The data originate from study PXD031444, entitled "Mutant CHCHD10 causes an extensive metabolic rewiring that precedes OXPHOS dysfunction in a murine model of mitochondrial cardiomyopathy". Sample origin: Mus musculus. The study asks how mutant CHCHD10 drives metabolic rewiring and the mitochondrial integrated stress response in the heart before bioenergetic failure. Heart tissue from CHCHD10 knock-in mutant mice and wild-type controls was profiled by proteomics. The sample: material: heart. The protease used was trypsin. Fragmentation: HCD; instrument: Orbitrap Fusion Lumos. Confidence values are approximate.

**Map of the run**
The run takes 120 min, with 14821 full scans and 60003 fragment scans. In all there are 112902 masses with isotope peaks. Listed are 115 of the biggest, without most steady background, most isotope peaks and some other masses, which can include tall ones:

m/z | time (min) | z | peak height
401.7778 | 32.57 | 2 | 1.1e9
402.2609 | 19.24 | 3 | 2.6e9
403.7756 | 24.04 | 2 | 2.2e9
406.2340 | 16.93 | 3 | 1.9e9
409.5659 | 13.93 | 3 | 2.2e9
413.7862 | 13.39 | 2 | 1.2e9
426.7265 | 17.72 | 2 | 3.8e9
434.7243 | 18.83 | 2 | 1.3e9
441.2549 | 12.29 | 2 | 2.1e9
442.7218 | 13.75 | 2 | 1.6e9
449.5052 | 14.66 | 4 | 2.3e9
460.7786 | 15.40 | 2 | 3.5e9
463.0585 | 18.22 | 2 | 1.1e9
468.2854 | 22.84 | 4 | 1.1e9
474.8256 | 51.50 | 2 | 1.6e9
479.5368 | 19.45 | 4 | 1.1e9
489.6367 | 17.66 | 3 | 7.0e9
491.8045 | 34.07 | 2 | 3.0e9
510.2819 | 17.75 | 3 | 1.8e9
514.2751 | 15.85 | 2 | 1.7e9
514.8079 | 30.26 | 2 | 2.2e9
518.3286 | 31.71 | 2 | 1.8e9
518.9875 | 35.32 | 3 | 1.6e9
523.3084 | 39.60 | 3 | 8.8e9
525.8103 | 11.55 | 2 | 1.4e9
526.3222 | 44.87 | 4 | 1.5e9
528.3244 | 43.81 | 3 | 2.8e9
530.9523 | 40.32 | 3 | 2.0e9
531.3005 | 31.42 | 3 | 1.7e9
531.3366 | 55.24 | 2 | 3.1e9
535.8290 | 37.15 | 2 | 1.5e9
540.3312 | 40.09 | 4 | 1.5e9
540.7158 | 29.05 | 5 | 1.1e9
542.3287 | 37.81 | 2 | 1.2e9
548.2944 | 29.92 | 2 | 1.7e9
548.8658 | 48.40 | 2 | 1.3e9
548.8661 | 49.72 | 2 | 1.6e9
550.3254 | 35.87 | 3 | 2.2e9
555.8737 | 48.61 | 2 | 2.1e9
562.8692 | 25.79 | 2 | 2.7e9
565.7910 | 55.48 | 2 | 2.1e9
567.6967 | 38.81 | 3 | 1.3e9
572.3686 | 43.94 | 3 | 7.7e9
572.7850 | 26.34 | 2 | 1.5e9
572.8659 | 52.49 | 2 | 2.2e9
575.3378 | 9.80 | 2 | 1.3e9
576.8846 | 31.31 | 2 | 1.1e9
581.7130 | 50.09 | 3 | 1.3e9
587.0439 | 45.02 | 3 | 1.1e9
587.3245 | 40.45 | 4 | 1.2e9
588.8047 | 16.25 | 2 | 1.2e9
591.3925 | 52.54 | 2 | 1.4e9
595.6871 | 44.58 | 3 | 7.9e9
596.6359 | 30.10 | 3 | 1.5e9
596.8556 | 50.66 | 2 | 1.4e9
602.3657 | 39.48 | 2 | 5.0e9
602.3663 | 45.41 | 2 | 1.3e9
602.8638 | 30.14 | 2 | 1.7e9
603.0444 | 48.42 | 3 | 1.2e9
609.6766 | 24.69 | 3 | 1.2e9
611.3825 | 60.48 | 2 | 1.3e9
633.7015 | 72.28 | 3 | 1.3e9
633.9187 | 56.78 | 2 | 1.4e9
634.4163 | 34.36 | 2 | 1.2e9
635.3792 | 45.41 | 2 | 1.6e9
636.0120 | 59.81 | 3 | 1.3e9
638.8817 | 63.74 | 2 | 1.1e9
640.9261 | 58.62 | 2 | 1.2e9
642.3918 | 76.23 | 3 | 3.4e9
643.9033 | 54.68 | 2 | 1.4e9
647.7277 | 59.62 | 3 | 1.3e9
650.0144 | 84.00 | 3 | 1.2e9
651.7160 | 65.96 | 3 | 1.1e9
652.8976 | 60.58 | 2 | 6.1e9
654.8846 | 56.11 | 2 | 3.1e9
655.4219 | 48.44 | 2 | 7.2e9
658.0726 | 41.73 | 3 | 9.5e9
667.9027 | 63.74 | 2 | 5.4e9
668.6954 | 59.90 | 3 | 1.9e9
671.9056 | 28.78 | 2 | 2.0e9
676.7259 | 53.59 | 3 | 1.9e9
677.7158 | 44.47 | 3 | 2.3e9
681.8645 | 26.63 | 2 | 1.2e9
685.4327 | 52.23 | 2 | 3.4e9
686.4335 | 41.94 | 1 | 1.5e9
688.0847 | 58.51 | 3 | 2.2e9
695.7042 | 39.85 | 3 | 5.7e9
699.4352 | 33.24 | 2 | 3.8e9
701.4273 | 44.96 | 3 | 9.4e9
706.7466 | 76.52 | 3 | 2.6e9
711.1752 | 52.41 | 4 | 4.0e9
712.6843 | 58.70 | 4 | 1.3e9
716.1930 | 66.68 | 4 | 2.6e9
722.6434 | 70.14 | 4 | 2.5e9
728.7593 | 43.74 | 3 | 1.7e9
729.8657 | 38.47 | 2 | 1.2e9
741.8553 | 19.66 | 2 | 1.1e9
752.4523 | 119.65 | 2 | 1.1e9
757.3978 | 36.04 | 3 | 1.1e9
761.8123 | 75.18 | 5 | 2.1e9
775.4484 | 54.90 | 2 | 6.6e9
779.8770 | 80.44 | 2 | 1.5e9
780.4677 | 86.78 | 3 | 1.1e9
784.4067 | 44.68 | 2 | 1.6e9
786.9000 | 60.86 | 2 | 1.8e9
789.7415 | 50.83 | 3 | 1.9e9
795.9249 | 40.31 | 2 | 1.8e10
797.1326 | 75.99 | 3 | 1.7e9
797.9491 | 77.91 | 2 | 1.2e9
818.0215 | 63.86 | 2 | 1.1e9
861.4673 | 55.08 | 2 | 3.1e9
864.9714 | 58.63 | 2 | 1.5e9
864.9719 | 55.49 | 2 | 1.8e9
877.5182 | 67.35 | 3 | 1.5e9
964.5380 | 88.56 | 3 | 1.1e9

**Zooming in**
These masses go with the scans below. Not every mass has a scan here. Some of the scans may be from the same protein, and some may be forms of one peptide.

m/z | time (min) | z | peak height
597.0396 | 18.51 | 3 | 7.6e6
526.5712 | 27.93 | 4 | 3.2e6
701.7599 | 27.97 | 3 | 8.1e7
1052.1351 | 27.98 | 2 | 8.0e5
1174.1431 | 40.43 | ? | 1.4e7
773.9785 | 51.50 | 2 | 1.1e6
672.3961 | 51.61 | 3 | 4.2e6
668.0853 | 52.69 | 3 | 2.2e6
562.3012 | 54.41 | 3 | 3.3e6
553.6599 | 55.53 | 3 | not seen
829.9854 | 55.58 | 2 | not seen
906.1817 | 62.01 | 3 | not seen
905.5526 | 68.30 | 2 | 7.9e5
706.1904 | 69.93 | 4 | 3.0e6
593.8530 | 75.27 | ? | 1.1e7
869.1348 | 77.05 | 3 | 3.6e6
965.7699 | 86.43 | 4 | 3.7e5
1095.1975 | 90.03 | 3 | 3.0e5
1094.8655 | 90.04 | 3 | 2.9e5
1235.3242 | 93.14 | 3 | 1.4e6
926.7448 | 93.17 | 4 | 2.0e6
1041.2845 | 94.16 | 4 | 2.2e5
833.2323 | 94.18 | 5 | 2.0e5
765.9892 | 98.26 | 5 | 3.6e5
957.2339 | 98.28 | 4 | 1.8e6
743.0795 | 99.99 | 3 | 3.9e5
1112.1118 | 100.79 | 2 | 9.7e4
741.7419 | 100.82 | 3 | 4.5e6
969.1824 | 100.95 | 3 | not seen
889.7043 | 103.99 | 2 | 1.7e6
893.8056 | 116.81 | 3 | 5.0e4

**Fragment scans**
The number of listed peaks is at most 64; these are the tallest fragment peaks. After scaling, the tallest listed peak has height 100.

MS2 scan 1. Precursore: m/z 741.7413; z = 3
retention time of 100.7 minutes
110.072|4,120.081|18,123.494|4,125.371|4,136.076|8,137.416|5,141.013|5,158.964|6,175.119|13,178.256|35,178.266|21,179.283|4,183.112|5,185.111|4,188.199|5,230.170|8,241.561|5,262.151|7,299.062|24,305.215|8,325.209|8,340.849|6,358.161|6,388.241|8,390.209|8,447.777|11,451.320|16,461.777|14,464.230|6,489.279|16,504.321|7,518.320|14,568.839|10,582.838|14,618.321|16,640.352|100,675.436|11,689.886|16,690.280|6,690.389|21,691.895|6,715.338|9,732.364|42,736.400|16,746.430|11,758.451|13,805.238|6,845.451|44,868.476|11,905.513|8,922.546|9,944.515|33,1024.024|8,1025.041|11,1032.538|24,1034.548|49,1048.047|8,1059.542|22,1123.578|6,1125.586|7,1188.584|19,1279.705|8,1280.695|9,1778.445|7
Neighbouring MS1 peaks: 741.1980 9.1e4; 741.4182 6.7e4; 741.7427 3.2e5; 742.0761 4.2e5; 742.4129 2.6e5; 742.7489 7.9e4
Matches:
1. [TMTpro]-RGGVTFLEDVLNEVQSR (confidence 0.99)
Protein: Probable arginine--tRNA ligase, mitochondrial (Rars2, Q3U186)
Peak annotations: 120.08 (imm(F)) | 175.12 (y1+) | 262.15 (y2+) | 305.22 (cleaved tag) | 358.16 (internal LED) | 388.24 (b5++) | 390.21 (y3+) | 461.78 (b6++) | 489.28 (y4+) | 518.32 (b7++) | 582.84 (b8++) | 618.32 (y5+) | 640.35 (b9++) | 689.89 (b10++) | 690.39 (b10++ iso1) | 715.34 (y6-NH3+) | 732.36 (y6+) | 746.43 (b11++) | 758.45 (b5-NH3+) | 845.45 (y7+) | 905.51 (b6-NH3+) | 922.55 (b6+) | 944.52 (y8+) | 1025.04 (b16++) | 1059.54 (y9+) | 1188.58 (y10+) | 1279.71 (b9+)

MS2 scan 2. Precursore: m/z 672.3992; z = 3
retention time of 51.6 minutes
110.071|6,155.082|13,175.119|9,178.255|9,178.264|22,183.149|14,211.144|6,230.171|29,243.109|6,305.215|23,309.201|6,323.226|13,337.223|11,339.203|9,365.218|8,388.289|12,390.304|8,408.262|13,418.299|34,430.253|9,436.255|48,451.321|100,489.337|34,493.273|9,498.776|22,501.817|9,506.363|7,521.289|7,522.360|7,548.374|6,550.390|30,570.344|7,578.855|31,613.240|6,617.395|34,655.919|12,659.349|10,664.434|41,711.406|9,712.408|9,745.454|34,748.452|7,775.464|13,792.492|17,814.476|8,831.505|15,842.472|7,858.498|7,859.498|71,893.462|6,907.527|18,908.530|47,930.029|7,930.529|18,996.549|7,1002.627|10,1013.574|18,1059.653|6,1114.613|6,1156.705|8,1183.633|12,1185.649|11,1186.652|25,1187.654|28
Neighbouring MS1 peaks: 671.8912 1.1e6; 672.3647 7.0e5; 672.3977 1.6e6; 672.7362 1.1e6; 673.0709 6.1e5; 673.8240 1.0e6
Matches:
1. [TMTpro]-LAQQNPGPLQNVK[TMTpro] (confidence 0.90)
Protein: T-cell activation inhibitor, mitochondrial (TCAIM, Q66JZ4)
Peak annotations: 155.08 (internal PG) | 183.15 (internal PL-CO) | 211.14 (internal PL) | 243.11 (internal QN) | 305.22 (cleaved tag) | 339.20 (internal PLQ) | 365.22 (internal PGPL) | 390.30 (a1+) | 418.30 (b1+) | 451.32 (y1+) | 489.34 (b2+) | 501.82 (y6++) | 550.39 (y2+) | 570.34 (y8-NH3++) | 578.86 (y8++) | 617.40 (b3+) | 664.43 (y3+) | 745.45 (b4+) | 775.46 (y4-NH3+) | 792.49 (y4+) | 831.51 (a5+) | 842.47 (b5-NH3+) | 859.50 (b5+) | 996.55 (b7-NH3+) | 1002.63 (y6+) | 1013.57 (b7+) | 1059.65 (y7+) | 1156.71 (y8+)

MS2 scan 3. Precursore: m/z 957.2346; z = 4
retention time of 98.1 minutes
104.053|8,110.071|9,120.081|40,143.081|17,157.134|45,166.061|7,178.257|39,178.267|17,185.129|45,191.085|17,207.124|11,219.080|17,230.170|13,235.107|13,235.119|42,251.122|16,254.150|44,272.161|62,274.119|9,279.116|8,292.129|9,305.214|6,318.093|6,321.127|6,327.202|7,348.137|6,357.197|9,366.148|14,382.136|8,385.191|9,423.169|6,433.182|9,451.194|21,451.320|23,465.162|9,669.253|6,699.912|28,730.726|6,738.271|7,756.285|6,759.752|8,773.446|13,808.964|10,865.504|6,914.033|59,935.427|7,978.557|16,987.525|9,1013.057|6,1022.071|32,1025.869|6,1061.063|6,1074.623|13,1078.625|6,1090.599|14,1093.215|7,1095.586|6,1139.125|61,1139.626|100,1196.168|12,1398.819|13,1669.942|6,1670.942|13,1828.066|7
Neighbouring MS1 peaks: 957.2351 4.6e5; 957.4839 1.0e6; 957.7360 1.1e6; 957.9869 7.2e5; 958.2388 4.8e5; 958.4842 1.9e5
Matches:
1. ALSMFSDDFGSFMLPHSEPLAFPARPGGQGNIK[TMTpro] (confidence 0.90)
Protein: Heat shock protein beta-7 (Hspb7, P35385)
Peak annotations: 104.05 (imm(M)) | 110.07 (imm(H)) | 120.08 (imm(F)) | 157.13 (a2+) | 185.13 (b2+) | 191.09 (internal SM-CO) | 207.12 (internal PH-CO) | 219.08 (internal SM) | 235.11 (internal FS) | 235.12 (internal PH) | 251.12 (internal MF-CO) | 254.15 (b3-H2O+) | 272.16 (b3+) | 274.12 (internal FGS-H2O) | 279.12 (internal MF) | 292.13 (internal FGS) | 305.21 (cleaved tag) | 318.09 (internal SDD) | 348.14 (internal SMF-H2O) | 366.15 (internal SMF) | 385.19 (b4-H2O+) | 423.17 (internal GSFM) | 451.19 (internal PHSE) | 451.32 (y1+) | 465.16 (internal FSDD) | 699.91 (y11++) | 759.75 (y19+++) | 773.45 (y12++) | 808.96 (y13++) | 865.50 (y14++) | 914.03 (y15++) | 978.56 (y16++) | 1013.06 (y17-H2O++) | 1022.07 (y17++) | 1074.62 (y8+) | 1090.60 (y18++) | 1139.13 (y19++) | 1139.63 (y19++ iso1) | 1398.82 (y11+)

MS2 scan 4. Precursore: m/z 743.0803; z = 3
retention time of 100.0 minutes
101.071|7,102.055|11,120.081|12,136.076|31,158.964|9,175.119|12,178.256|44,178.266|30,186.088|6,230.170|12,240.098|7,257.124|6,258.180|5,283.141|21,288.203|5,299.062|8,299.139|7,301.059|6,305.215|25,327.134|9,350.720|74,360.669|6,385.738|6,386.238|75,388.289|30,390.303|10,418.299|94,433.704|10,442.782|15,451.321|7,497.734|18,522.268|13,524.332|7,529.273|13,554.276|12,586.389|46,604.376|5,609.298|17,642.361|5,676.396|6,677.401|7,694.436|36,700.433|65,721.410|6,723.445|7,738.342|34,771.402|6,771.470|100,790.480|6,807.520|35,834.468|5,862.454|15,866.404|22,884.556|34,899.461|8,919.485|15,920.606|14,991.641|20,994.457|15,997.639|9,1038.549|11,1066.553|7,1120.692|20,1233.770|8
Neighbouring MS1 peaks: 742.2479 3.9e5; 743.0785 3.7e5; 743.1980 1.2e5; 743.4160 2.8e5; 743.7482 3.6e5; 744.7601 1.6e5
Matches:
1. [TMTpro]-GC[Carbamidomethyl]SEQQLEAILGIVHLR (confidence 0.99)
Protein: ATP-binding cassette sub-family D member 1 (Abcd1, P48410)
Peak annotations: 101.07 (imm(Q)) | 102.06 (imm(E)) | 175.12 (y1+) | 288.20 (y2+) | 305.22 (cleaved tag) | 522.27 (b2+) | 524.33 (y4+) | 609.30 (b3+) | 694.44 (y6+) | 738.34 (b4+) | 807.52 (y7+) | 866.40 (b5+) | 920.61 (y8+) | 991.64 (y9+) | 994.46 (b6+) | 1120.69 (y10+) | 1233.77 (y11+)

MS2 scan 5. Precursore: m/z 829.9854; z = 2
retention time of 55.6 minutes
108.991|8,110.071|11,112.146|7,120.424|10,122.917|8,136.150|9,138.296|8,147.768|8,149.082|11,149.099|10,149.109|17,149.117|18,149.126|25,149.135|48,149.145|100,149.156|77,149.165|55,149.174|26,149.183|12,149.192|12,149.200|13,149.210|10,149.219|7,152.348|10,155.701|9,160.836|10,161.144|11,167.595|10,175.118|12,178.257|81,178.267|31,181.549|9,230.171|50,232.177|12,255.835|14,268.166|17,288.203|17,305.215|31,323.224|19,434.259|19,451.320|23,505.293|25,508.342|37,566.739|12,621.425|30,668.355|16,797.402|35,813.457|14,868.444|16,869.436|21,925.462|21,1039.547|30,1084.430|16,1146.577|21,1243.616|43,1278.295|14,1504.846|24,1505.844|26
Matches:
1. [TMTpro]-EAYEAGLIGK[TMTpro] (confidence 0.99)
Protein: NADH dehydrogenase [ubiquinone] flavoprotein 1, mitochondrial (Ndufv1, Q91YT0)
Peak annotations: 305.22 (cleaved tag) | 434.26 (b1+) | 451.32 (y1+) | 505.29 (b2+) | 508.34 (y2+) | 621.43 (y3+) | 668.36 (b3+) | 797.40 (b4+) | 868.44 (b5+) | 925.46 (b6+)

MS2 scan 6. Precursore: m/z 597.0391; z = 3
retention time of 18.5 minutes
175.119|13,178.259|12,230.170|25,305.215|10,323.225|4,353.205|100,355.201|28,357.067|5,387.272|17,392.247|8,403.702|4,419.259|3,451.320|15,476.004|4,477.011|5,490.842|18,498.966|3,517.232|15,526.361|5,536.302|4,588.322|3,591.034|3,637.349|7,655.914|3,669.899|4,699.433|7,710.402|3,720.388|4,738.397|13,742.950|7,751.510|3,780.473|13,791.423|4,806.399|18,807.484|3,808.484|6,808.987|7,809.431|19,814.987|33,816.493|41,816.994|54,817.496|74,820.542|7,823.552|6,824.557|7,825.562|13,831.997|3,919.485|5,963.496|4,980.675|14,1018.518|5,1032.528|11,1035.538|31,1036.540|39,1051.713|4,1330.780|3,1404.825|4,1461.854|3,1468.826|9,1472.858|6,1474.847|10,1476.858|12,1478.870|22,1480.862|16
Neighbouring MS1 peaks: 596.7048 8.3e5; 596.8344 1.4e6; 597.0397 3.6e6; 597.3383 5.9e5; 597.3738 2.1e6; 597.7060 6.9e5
Matches:
1. [TMTpro]-SSGTTAPK[TMTpro]K[TMTpro] (confidence 0.99)
Protein: NADH dehydrogenase [ubiquinone] flavoprotein 1, mitochondrial (Ndufv1, Q91YT0)
Peak annotations: 305.22 (cleaved tag) | 392.25 (b1+) | 451.32 (y1+) | 490.84 (y3++) | 526.36 (y4++) | 536.30 (b3+) | 591.03 (prec-H2O+++) | 637.35 (b4+) | 655.91 (y7++) | 669.90 (b8++) | 699.43 (y8++) | 710.40 (a5+) | 720.39 (b5-H2O+) | 738.40 (b5+) | 791.42 (b6-H2O+) | 809.43 (b6+) | 980.68 (y3+) | 1051.71 (y4+)

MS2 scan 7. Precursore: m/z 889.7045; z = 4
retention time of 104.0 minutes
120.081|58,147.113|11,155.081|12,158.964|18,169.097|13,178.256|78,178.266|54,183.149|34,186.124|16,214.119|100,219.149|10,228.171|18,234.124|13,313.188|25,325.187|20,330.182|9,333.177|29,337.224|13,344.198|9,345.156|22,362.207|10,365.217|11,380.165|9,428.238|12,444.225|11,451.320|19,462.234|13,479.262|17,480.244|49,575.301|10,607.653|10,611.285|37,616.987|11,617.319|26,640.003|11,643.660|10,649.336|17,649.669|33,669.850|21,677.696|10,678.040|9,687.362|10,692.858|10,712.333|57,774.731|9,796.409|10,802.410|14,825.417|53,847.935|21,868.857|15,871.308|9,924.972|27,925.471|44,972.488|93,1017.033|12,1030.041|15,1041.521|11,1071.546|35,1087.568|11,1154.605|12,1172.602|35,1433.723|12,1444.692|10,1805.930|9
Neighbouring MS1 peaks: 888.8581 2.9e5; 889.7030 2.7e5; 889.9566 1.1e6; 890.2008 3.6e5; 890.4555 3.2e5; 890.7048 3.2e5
Matches: no reliable match

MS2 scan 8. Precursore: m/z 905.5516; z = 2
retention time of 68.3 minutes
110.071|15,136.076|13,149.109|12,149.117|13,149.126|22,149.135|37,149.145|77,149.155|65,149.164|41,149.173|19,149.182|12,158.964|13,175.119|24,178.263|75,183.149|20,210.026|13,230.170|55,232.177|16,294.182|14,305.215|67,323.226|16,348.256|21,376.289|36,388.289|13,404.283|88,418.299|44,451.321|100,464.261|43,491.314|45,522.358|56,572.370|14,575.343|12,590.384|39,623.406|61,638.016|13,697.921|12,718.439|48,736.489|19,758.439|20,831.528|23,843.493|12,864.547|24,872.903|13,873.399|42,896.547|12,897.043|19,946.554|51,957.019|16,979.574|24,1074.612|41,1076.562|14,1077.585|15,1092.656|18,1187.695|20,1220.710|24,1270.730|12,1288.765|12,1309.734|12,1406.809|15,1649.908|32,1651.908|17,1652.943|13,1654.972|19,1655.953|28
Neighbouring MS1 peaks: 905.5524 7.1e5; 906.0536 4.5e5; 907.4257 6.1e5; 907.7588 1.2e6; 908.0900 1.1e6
Matches:
1. [TMTpro]-VSVQLDQLTAK[TMTpro] (confidence 0.99)
Protein: Early endosome antigen 1 (Eea1, Q8BL66)
Peak annotations: 305.22 (cleaved tag) | 376.29 (a1+) | 404.28 (b1+) | 451.32 (y1+) | 491.31 (b2+) | 522.36 (y2+) | 572.37 (b3-H2O+) | 590.38 (b3+) | 623.41 (y3+) | 718.44 (b4+) | 736.49 (y4+) | 831.53 (b5+) | 864.55 (y5+) | 896.55 (prec-H2O++) | 897.04 (prec-NH3++) | 946.55 (b6+) | 979.57 (y6+) | 1074.61 (b7+) | 1092.66 (y7+) | 1187.70 (b8+) | 1220.71 (y8+) | 1270.73 (b9-H2O+) | 1406.81 (y10+)

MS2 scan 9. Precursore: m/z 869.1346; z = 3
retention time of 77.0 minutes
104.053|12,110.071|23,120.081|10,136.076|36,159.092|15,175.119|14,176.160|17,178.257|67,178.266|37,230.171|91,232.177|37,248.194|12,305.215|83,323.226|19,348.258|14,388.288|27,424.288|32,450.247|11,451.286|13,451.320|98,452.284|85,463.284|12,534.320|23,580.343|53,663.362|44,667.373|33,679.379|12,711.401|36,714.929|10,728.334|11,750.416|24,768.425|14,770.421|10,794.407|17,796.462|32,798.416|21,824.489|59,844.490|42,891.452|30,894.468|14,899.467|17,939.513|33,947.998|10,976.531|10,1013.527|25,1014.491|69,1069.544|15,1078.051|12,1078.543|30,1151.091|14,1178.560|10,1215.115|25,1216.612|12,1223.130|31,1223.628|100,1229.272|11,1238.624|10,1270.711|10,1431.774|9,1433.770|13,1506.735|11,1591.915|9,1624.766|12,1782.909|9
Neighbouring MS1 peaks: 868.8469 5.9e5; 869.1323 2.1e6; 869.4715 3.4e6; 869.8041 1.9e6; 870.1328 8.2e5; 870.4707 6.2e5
Matches:
1. [TMTpro]-FQSMTDYGK[TMTpro]DLMEK[TMTpro] (confidence 0.99)
Protein: Apolipoprotein A-II (Apoa2, P09813)
Peak annotations: 104.05 (imm(M)) | 120.08 (imm(F)) | 136.08 (imm(Y)) | 305.22 (cleaved tag) | 424.29 (a1+) | 451.32 (y1+) | 452.28 (b1+) | 580.34 (b2+) | 667.37 (b3+) | 711.40 (y3+) | 714.93 (y7++) | 768.43 (internal DYGK[TMTpro]) | 770.42 (a4+) | 796.46 (y8++) | 798.42 (b4+) | 824.49 (y4+) | 891.45 (b10++) | 899.47 (b5+) | 939.51 (y5+) | 948.00 (b11++) | 1013.53 (b12++) | 1014.49 (b6+) | 1069.54 (b13-NH3++) | 1078.05 (b13++) | 1591.92 (y8+)

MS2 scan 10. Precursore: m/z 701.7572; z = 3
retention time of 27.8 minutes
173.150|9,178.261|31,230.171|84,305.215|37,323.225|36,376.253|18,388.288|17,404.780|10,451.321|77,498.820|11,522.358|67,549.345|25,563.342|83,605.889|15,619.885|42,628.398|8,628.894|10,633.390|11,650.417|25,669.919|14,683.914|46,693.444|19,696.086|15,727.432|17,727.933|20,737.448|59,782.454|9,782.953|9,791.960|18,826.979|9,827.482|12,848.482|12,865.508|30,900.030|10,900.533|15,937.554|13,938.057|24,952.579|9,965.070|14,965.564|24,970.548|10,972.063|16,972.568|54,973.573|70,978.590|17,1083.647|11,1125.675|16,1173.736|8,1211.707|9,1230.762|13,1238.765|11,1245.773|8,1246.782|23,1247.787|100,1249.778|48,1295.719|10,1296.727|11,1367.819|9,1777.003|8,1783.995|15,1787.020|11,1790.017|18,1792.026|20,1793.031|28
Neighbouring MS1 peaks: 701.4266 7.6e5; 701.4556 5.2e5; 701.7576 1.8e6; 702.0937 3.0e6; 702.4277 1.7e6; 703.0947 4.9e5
Matches:
1. [TMTpro]-AK[TMTpro]TSEIQSQAK[TMTpro] (confidence 0.99)
Protein: Apolipoprotein A-II (Apoa2, P09813)
Peak annotations: 305.22 (cleaved tag) | 376.25 (b1+) | 404.78 (b2++) | 451.32 (y1+) | 498.82 (b4++) | 522.36 (y2+) | 563.34 (b5++) | 619.89 (b6++) | 633.39 (y3-NH3+) | 650.42 (y3+) | 683.91 (b7++) | 696.09 (prec-NH3+++) | 727.43 (b8++) | 727.93 (b8++ iso1) | 737.45 (y4+) | 782.45 (b9-H2O++) | 782.95 (b9-NH3++) | 826.98 (b10++) | 827.48 (b10++ iso1) | 848.48 (y5-NH3+) | 865.51 (y5+) | 978.59 (y6+) | 1125.68 (b5+) | 1238.77 (b6+) | 1295.72 (y9+) | 1296.73 (y9+ iso1)

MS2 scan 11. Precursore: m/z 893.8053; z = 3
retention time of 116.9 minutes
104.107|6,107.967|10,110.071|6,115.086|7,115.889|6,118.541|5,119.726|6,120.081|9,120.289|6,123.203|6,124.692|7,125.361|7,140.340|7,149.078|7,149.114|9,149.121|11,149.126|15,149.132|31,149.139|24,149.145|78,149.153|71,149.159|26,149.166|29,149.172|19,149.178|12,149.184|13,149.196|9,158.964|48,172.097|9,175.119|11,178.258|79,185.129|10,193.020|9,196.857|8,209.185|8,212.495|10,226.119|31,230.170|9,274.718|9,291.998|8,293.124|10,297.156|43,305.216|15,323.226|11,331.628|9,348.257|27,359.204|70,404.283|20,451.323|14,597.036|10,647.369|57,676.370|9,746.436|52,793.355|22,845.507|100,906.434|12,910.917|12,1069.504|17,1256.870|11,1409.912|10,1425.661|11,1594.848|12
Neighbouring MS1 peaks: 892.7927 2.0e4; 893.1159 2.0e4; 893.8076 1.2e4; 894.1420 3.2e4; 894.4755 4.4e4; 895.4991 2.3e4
Matches:
1. [TMTpro]-VQDVVPQALLDQYLSMTDPSR (confidence 0.99)
Protein: Serine/threonine-protein phosphatase 4 regulatory subunit 1 (Ppp4r1, Q8K2V1)
Peak annotations: 175.12 (y1+) | 297.16 (internal PQA) | 305.22 (cleaved tag) | 359.20 (y3+) | 404.28 (b1+) | 647.37 (b3+) | 746.44 (b4+) | 793.36 (y7+) | 845.51 (b5+) | 906.43 (y8+) | 1069.50 (y9+) | 1425.66 (y12+)

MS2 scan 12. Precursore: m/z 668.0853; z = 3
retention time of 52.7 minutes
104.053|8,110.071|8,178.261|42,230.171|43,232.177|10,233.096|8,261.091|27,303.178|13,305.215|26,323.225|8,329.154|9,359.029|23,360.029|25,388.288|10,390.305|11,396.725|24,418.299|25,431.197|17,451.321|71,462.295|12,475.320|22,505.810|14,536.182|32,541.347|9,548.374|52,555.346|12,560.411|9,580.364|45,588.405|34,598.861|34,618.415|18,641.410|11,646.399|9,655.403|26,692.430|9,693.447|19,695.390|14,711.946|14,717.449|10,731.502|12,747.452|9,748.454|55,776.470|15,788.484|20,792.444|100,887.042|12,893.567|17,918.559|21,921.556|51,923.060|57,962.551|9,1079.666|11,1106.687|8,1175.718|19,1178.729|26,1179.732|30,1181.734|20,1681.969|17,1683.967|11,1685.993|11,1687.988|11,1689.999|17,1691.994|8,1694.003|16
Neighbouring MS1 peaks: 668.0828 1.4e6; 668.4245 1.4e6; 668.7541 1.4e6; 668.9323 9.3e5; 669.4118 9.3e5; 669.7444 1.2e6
Matches:
1. [TMTpro]-GK[TMTpro]ESVSLLEK[TMTpro] (confidence 0.99)
Protein: Early endosome antigen 1 (Eea1, Q8BL66)
Peak annotations: 305.22 (cleaved tag) | 451.32 (y1+) | 462.30 (b3++) | 505.81 (b4++) | 555.35 (b5++) | 580.36 (y2+) | 598.86 (b6++) | 646.40 (b7-H2O++) | 655.40 (b7++) | 693.45 (y3+) | 711.95 (b8++) | 748.45 (internal K[TMTpro]ESV) | 776.47 (b9++) | 893.57 (y5+) | 1079.67 (y7+)

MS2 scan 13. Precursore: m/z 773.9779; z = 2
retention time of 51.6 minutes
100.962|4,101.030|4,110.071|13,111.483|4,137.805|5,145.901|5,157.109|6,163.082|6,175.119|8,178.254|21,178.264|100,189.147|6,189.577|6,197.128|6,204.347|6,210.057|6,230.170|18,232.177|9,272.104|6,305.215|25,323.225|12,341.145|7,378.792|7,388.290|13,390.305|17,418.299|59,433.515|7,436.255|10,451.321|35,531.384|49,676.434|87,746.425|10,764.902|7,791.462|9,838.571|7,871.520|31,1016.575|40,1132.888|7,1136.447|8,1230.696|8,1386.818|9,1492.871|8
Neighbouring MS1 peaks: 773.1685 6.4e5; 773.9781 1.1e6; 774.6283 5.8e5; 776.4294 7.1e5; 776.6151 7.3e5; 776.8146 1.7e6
Matches:
1. [TMTpro]-LLPQDPQK[TMTpro] (confidence 0.65)
Protein: Maleylacetoacetate isomerase (Gstz1, Q9WVL0), if the peptide is right
Peak annotations: 305.22 (cleaved tag) | 341.15 (internal PQD) | 390.31 (a1+) | 418.30 (b1+) | 451.32 (y1+) | 531.38 (b2+) | 676.43 (y3+) | 791.46 (y4+) | 871.52 (b5+) | 1016.58 (y6+)

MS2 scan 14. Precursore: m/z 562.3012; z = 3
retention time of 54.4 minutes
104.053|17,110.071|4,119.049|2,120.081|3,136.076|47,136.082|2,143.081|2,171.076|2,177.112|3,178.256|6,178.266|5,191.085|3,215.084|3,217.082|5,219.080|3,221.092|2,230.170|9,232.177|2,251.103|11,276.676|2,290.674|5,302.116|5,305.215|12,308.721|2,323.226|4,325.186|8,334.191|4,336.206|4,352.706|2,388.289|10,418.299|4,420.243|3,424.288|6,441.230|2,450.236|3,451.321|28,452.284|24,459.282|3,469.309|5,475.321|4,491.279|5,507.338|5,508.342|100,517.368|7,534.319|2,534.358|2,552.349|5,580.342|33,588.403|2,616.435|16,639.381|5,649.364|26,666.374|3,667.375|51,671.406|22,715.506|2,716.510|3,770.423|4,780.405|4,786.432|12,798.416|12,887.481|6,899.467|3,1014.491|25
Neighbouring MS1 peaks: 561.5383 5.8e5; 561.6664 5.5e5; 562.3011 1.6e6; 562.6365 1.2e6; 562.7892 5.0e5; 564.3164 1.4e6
Relative to scan 9, this peptide measures about 920.50 Da lighter. Shared peaks include scan 9's b1+, b2+, b3+, b4+, b5+, b6+ and y1+. Shifted by that mass, divided by the ion's charge: that scan's y8+ to 671.41 (y3+ here), y8++ to 336.21 (y3++ here).
Matches:
1. [TMTpro]-FQSMTDYGK[TMTpro] (confidence 0.99)
Protein: Apolipoprotein A-II (Apoa2, P09813)
Peak annotations: 104.05 (imm(M)) | 120.08 (imm(F)) | 136.08 (imm(Y)) | 191.09 (internal SM-CO) | 217.08 (internal TD) | 219.08 (internal SM) | 221.09 (internal YG) | 305.22 (cleaved tag) | 336.21 (y3++) | 424.29 (a1+) | 451.32 (y1+) | 452.28 (b1+) | 508.34 (y2+) | 552.35 (a2+) | 580.34 (b2+) | 639.38 (a3+) | 649.36 (b3-H2O+) | 667.38 (b3+) | 671.41 (y3+) | 770.42 (a4+) | 780.41 (b4-H2O+) | 786.43 (y4+) | 798.42 (b4+) | 887.48 (y5+) | 899.47 (b5+) | 1014.49 (b6+)

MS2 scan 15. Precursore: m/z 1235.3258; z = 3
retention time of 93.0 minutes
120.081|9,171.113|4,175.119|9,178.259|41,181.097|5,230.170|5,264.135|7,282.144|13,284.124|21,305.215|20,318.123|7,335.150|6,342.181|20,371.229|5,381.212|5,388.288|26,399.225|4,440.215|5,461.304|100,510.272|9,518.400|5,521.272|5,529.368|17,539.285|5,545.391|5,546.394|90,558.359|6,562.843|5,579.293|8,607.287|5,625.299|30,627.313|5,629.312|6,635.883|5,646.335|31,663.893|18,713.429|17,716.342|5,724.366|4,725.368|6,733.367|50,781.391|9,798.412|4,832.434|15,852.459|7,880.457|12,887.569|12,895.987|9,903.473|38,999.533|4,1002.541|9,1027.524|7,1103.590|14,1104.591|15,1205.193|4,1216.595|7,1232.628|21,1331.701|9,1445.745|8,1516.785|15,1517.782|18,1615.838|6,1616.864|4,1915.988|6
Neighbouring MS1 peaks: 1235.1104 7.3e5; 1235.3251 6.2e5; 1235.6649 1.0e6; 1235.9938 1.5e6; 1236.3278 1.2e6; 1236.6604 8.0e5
Matches:
1. LK[TMTpro]PPFPADVGVFGC[Carbamidomethyl]PTTVANVETVAVSPTIC[Carbamidomethyl]R (confidence 0.99)
Protein: NADH dehydrogenase [ubiquinone] flavoprotein 1, mitochondrial (Ndufv1, Q91YT0)
Peak annotations: 120.08 (imm(F)) | 171.11 (internal VA) | 175.12 (y1+) | 284.12 (internal PAD) | 305.22 (cleaved tag) | 318.12 (y2-NH3+) | 335.15 (y2+) | 342.18 (internal PPF) | 371.23 (internal TVAV) | 399.23 (internal PTTV) | 440.22 (internal PADVG) | 510.27 (internal PPFPA) | 518.40 (a2+) | 529.37 (b2-NH3+) | 539.29 (internal PADVGV) | 546.39 (b2+) | 625.30 (internal PPFPAD) | 627.31 (internal PFPADV) | 629.31 (y5-NH3+) | 646.34 (y5+) | 663.89 (b10++) | 713.43 (b11++) | 716.34 (y6-NH3+) | 733.37 (y6+) | 832.43 (y7+) | 887.57 (b5+) | 903.47 (y8+) | 1002.54 (y9+) | 1103.59 (y10+) | 1104.59 (y10+ iso1) | 1232.63 (y11+) | 1331.70 (y12+) | 1445.75 (y13+) | 1516.79 (y14+) | 1517.78 (y14+ iso1) | 1615.84 (y15+)

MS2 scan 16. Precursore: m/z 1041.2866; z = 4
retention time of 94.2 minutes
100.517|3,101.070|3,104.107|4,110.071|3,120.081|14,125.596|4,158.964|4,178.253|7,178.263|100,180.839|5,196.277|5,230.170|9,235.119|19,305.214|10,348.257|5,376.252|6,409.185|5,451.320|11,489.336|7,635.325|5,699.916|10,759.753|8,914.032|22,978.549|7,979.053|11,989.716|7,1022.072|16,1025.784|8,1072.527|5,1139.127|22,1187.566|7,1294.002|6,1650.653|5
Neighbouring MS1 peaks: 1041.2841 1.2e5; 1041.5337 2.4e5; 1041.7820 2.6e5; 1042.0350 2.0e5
Relative to scan 3, this peptide measures about 336.21 Da heavier. Shared peaks include scan 3's y1+, y11++, y15++, y16++, y17++, y19++ and y19+++.
Matches:
1. [TMTpro]-ALSM[Oxidation]FSDDFGSFM[Oxidation]LPHSEPLAFPARPGGQGNIK[TMTpro] (confidence 0.90)
Protein: Heat shock protein beta-7 (Hspb7, P35385)
Peak annotations: 101.07 (imm(Q)) | 110.07 (imm(H)) | 120.08 (imm(F)) | 305.21 (cleaved tag) | 348.26 (a1+) | 376.25 (b1+) | 451.32 (y1+) | 489.34 (b2+) | 699.92 (y11++) | 759.75 (y19+++) | 914.03 (y15++) | 978.55 (y16++) | 979.05 (y16++ iso1) | 1022.07 (y17++) | 1072.53 (b7+) | 1139.13 (y19++) | 1187.57 (b8+)

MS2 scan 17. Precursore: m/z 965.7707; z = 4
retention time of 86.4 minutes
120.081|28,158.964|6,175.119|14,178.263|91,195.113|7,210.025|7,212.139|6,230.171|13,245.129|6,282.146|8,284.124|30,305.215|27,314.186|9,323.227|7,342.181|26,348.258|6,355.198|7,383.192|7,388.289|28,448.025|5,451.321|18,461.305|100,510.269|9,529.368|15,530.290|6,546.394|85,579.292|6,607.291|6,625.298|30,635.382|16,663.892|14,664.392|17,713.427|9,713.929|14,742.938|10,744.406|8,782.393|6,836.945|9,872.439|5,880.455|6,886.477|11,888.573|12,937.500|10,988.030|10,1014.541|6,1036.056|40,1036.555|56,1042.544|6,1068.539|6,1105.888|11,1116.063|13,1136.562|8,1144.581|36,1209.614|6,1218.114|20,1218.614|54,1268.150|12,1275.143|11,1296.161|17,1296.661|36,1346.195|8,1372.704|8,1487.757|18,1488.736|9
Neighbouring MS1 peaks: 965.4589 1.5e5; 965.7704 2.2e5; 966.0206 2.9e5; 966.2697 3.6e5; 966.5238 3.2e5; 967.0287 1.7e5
Against scan 15, this peptide measures about 156.10 Da heavier. Recurring here: that scan's b2+, b10++, b11++ and y1+.
Matches:
1. LK[TMTpro]PPFPADVGVFGC[Carbamidomethyl]PTTVANVETVAVSPTIC[Carbamidomethyl]RR (confidence 0.90)
Protein: NADH dehydrogenase [ubiquinone] flavoprotein 1, mitochondrial (Ndufv1, Q91YT0)
Peak annotations: 120.08 (imm(F)) | 175.12 (y1+) | 284.12 (internal PAD) | 305.22 (cleaved tag) | 342.18 (internal PPF) | 355.20 (internal AVSP) | 383.19 (internal PADV) | 510.27 (internal PPFPA) | 529.37 (b2-NH3+) | 530.29 (y9++) | 546.39 (b2+) | 625.30 (internal PPFPAD) | 635.38 (b9++) | 663.89 (b10++) | 664.39 (b10++ iso1) | 713.43 (b11++) | 713.93 (b11++ iso1) | 744.41 (y13++) | 836.95 (y15++) | 872.44 (y7-NH3+) | 886.48 (y16++) | 937.50 (y32++++) | 1036.06 (y19++) | 1036.56 (b17-NH3++) | 1042.54 (y9-NH3+) | 1116.06 (y20++) | 1144.58 (y21++) | 1218.11 (y22++) | 1218.61 (y22++ iso1) | 1296.16 (y24++) | 1296.66 (y24++ iso1)

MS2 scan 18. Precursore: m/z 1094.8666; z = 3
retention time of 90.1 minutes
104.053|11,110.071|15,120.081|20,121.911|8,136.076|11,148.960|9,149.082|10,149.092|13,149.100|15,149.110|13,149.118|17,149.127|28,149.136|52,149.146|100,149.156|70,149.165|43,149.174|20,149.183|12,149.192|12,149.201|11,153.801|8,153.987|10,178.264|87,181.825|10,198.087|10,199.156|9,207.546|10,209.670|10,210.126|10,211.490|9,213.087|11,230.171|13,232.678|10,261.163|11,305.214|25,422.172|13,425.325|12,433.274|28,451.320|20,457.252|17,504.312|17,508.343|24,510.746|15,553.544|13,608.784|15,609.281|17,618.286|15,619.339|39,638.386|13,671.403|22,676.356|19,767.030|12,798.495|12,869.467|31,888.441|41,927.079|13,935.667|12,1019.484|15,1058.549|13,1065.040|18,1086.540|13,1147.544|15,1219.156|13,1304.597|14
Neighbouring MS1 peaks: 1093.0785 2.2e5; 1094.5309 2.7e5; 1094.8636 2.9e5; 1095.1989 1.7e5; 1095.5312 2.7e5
Against scan 14, this peptide measures about 1597.70 Da heavier. Recurring here: that scan's y1+, y2+ and y3+.
Matches:
1. [TMTpro]-QADGPDMQSLFTQYFQSM[Oxidation]TDYGK[TMTpro] (confidence 0.90)
Protein: Apolipoprotein A-II (Apoa2, P09813)
Peak annotations: 104.05 (imm(M)) | 120.08 (imm(F)) | 136.08 (imm(Y)) | 305.21 (cleaved tag) | 433.27 (b1+) | 451.32 (y1+) | 504.31 (b2+) | 508.34 (y2+) | 619.34 (b3+) | 671.40 (y3+) | 676.36 (b4+) | 869.47 (y5-H2O+) | 888.44 (b6+) | 1019.48 (b7+) | 1147.54 (b8+)

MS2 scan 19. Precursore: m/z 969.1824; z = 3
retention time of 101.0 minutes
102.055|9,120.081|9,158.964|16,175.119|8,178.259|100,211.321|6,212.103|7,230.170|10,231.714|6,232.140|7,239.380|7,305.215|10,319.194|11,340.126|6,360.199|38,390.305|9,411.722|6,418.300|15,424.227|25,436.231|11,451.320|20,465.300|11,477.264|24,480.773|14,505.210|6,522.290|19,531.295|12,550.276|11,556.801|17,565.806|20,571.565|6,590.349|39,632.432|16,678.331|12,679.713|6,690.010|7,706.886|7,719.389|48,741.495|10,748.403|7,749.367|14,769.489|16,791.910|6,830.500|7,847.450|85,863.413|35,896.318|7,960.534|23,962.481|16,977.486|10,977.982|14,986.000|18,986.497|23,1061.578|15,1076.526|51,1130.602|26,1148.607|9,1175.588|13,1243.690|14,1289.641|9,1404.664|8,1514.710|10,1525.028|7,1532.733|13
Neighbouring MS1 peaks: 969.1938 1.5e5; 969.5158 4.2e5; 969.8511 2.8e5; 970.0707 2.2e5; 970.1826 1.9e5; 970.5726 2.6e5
Matches:
1. [TMTpro]-GDLEQLTSLLQNNVNVNAQNGFGR (confidence 0.90)
Protein: Cyclin-dependent kinase 4 inhibitor C (Cdkn2c, Q60772)
Peak annotations: 102.06 (imm(E)) | 120.08 (imm(F)) | 175.12 (y1+) | 232.14 (y2+) | 305.22 (cleaved tag) | 436.23 (y4+) | 477.26 (b2+) | 550.28 (y5+) | 590.35 (b3+) | 678.33 (y6+) | 719.39 (b4+) | 749.37 (y7+) | 847.45 (b5+) | 863.41 (y8+) | 960.53 (b6+) | 962.48 (y9+) | 1061.58 (b7+) | 1076.53 (y10+) | 1130.60 (b8-H2O+) | 1148.61 (b8+) | 1175.59 (y11+) | 1243.69 (b9-H2O+) | 1289.64 (y12+) | 1514.71 (y14-NH3+)

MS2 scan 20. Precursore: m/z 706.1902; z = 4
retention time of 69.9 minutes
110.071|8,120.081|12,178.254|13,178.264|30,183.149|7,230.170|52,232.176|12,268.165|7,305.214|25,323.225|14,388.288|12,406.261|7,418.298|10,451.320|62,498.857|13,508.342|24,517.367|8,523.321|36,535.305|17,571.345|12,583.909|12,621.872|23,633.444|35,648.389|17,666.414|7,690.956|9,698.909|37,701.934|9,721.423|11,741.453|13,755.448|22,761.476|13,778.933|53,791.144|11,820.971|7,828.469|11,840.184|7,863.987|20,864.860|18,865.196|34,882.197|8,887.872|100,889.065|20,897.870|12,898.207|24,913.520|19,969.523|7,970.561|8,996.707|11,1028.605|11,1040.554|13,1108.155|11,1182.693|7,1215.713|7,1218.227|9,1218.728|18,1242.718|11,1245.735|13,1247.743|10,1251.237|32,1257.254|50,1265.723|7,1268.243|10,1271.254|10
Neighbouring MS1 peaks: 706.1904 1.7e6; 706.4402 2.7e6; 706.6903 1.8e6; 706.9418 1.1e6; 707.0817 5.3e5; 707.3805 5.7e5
Matches:
1. [TMTpro]-TELLQRPGIEDVAVLK[TMTpro]K[TMTpro] (confidence 0.99)
Protein: Early endosome antigen 1 (Eea1, Q8BL66)
Peak annotations: 268.17 (internal PGI) | 305.21 (cleaved tag) | 406.26 (b1+) | 451.32 (y1+) | 498.86 (y3++) | 523.32 (b6++) | 535.31 (b2+) | 583.91 (y5++) | 633.44 (y6++) | 648.39 (b3+) | 690.96 (y7++) | 701.93 (prec-NH3++++) | 721.42 (b10++) | 761.48 (b4+) | 778.93 (b11++) | 791.14 (b16+++) | 828.47 (b12++) | 863.99 (b13++) | 889.07 (y11++) | 913.52 (b14++) | 996.71 (y3+) | 1028.61 (b6-NH3+)

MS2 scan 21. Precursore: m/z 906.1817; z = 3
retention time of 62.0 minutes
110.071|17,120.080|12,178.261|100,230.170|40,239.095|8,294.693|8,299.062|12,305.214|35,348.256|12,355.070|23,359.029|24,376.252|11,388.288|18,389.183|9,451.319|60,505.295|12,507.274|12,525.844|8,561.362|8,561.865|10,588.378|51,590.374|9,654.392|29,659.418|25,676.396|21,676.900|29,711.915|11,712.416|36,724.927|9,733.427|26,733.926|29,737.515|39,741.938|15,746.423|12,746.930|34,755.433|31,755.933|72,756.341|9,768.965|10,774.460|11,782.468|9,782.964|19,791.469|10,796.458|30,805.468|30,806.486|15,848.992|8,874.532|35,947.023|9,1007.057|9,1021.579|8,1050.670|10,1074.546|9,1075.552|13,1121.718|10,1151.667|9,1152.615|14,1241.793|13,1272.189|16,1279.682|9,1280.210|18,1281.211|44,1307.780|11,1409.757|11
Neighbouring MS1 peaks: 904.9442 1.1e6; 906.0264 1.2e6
Matches:
1. [TMTpro]-AEK[TMTpro]LAADGTVMNTFAHK[TMTpro] (confidence 0.99)
Protein: Heat shock protein beta-7 (Hspb7, P35385)
Peak annotations: 110.07 (imm(H)) | 120.08 (imm(F)) | 294.69 (y2++) | 305.21 (cleaved tag) | 348.26 (a1+) | 376.25 (b1+) | 389.18 (internal GTVM) | 451.32 (y1+) | 505.30 (b2+) | 525.84 (b4++) | 561.36 (b5++) | 561.87 (b5++ iso1) | 588.38 (y2+) | 654.39 (b7++) | 659.42 (y3+) | 733.43 (b9++) | 733.93 (b9++ iso1) | 774.46 (b10-NH3++) | 782.96 (b10++) | 806.49 (y4+) | 947.02 (b13-H2O++) | 1021.58 (y6+) | 1050.67 (b4+) | 1121.72 (b5+) | 1152.62 (y7+) | 1307.78 (b7+) | 1409.76 (y10+)

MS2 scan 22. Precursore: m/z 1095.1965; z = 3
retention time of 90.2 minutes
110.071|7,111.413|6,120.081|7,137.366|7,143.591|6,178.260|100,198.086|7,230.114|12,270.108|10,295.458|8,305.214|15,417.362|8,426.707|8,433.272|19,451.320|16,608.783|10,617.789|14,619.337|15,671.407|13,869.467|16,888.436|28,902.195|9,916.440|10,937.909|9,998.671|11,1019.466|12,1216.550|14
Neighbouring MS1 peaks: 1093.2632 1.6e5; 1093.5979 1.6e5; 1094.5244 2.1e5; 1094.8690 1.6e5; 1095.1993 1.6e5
Matches:
1. [TMTpro]-QADGPDMQSLFTQYFQSM[Oxidation]TDYGK[TMTpro] selected as M+1 (confidence 0.90)
Protein: Apolipoprotein A-II (Apoa2, P09813)
Peak annotations: 120.08 (imm(F)) | 270.11 (internal DGP) | 305.21 (cleaved tag) | 433.27 (b1+) | 451.32 (y1+) | 619.34 (b3+) | 671.41 (y3+) | 869.47 (y5-H2O+) | 888.44 (b6+) | 1216.55 (b9-H2O+)

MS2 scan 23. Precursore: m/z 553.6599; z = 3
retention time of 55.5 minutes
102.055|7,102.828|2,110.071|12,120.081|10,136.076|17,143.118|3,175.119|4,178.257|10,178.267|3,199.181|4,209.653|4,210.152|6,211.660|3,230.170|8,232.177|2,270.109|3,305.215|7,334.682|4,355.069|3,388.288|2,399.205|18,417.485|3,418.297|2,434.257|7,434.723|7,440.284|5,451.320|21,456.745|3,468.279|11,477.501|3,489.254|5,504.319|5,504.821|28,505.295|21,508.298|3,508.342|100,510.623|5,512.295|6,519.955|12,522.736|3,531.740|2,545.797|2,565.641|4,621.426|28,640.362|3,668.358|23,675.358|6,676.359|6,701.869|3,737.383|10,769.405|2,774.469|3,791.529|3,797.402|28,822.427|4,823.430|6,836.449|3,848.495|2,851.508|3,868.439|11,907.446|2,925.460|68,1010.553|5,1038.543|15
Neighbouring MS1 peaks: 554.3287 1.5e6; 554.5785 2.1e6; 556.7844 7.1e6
Same neutral mass as scan 5, in a different charge state and at about the same time. Shared peaks include scan 5's b2+, b3+, b4+, b5+, b6+, y1+, y2+ and y3+.
Matches:
1. [TMTpro]-EAYEAGLIGK[TMTpro] (confidence 0.99)
Protein: NADH dehydrogenase [ubiquinone] flavoprotein 1, mitochondrial (Ndufv1, Q91YT0)
Peak annotations: 102.06 (imm(E)) | 136.08 (imm(Y)) | 305.22 (cleaved tag) | 434.26 (b1+) | 451.32 (y1+) | 505.30 (b2+) | 508.34 (y2+) | 621.43 (y3+) | 640.36 (a3+) | 668.36 (b3+) | 769.41 (a4+) | 791.53 (y5+) | 797.40 (b4+) | 868.44 (b5+) | 907.45 (b6-H2O+) | 925.46 (b6+) | 1010.55 (a7+) | 1038.54 (b7+)

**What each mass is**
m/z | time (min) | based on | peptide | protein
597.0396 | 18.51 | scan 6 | [TMTpro]-SSGTTAPK[TMTpro]K[TMTpro] | Ndufv1
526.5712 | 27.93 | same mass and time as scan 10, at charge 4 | [TMTpro]-AK[TMTpro]TSEIQSQAK[TMTpro] | Apoa2
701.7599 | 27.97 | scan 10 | [TMTpro]-AK[TMTpro]TSEIQSQAK[TMTpro] | Apoa2
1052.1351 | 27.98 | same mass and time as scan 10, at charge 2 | [TMTpro]-AK[TMTpro]TSEIQSQAK[TMTpro] | Apoa2
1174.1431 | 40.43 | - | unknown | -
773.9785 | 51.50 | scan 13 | [TMTpro]-LLPQDPQK[TMTpro] (uncertain) | Gstz1, if the peptide is right
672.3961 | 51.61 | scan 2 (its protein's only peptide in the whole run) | [TMTpro]-LAQQNPGPLQNVK[TMTpro] | TCAIM (rests on one peptide)
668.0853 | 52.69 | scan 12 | [TMTpro]-GK[TMTpro]ESVSLLEK[TMTpro] | Eea1
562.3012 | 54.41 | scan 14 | [TMTpro]-FQSMTDYGK[TMTpro] | Apoa2
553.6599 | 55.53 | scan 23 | [TMTpro]-EAYEAGLIGK[TMTpro] | Ndufv1
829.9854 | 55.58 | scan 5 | [TMTpro]-EAYEAGLIGK[TMTpro] | Ndufv1
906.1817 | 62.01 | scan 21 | [TMTpro]-AEK[TMTpro]LAADGTVMNTFAHK[TMTpro] | Hspb7
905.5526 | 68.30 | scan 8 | [TMTpro]-VSVQLDQLTAK[TMTpro] | Eea1
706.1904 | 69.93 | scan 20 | [TMTpro]-TELLQRPGIEDVAVLK[TMTpro]K[TMTpro] | Eea1
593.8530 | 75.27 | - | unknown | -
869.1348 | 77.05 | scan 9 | [TMTpro]-FQSMTDYGK[TMTpro]DLMEK[TMTpro] | Apoa2
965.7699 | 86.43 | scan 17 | LK[TMTpro]PPFPADVGVFGC[Carbamidomethyl]PTTVANVETVAVSPTIC[Carbamidomethyl]RR | Ndufv1
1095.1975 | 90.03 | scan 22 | [TMTpro]-QADGPDMQSLFTQYFQSM[Oxidation]TDYGK[TMTpro] selected as M+1 | Apoa2
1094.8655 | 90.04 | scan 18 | [TMTpro]-QADGPDMQSLFTQYFQSM[Oxidation]TDYGK[TMTpro] | Apoa2
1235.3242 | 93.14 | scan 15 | LK[TMTpro]PPFPADVGVFGC[Carbamidomethyl]PTTVANVETVAVSPTIC[Carbamidomethyl]R | Ndufv1
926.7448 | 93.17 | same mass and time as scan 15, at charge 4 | LK[TMTpro]PPFPADVGVFGC[Carbamidomethyl]PTTVANVETVAVSPTIC[Carbamidomethyl]R | Ndufv1
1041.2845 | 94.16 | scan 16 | [TMTpro]-ALSM[Oxidation]FSDDFGSFM[Oxidation]LPHSEPLAFPARPGGQGNIK[TMTpro] | Hspb7
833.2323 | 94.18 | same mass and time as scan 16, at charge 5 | [TMTpro]-ALSM[Oxidation]FSDDFGSFM[Oxidation]LPHSEPLAFPARPGGQGNIK[TMTpro] | Hspb7
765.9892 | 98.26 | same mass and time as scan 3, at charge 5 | ALSMFSDDFGSFMLPHSEPLAFPARPGGQGNIK[TMTpro] | Hspb7
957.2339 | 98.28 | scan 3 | ALSMFSDDFGSFMLPHSEPLAFPARPGGQGNIK[TMTpro] | Hspb7
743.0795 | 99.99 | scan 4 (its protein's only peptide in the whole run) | [TMTpro]-GC[Carbamidomethyl]SEQQLEAILGIVHLR | Abcd1 (rests on one peptide)
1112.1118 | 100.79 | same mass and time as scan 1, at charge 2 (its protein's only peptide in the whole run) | [TMTpro]-RGGVTFLEDVLNEVQSR | Rars2 (rests on one peptide)
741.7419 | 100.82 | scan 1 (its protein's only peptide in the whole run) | [TMTpro]-RGGVTFLEDVLNEVQSR | Rars2 (rests on one peptide)
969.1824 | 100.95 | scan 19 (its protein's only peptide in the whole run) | [TMTpro]-GDLEQLTSLLQNNVNVNAQNGFGR | Cdkn2c (rests on one peptide)
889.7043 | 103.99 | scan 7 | unknown | -
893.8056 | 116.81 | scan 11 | [TMTpro]-VQDVVPQALLDQYLSMTDPSR | Ppp4r1

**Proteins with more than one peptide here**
- Scans 3, 16 and 21: 2 peptides of Heat shock protein beta-7 (Hspb7, P35385). These scans cover residues 43-75 and 108-124 of its 169 residues.
- Scans 5, 6, 15, 17 and 23: 4 peptides of NADH dehydrogenase [ubiquinone] flavoprotein 1, mitochondrial (Ndufv1, Q91YT0). These scans cover residues 21-29, 175-184 and 225-257 of its 464 residues.
- Scans 8, 12 and 20: 3 peptides of Early endosome antigen 1 (Eea1, Q8BL66). These scans cover residues 212-228, 535-544 and 686-696 of its 1411 residues.
- Scans 9, 10, 14, 18 and 22: 4 peptides of Apolipoprotein A-II (Apoa2, P09813). These scans cover residues 24-62 of its 102 residues.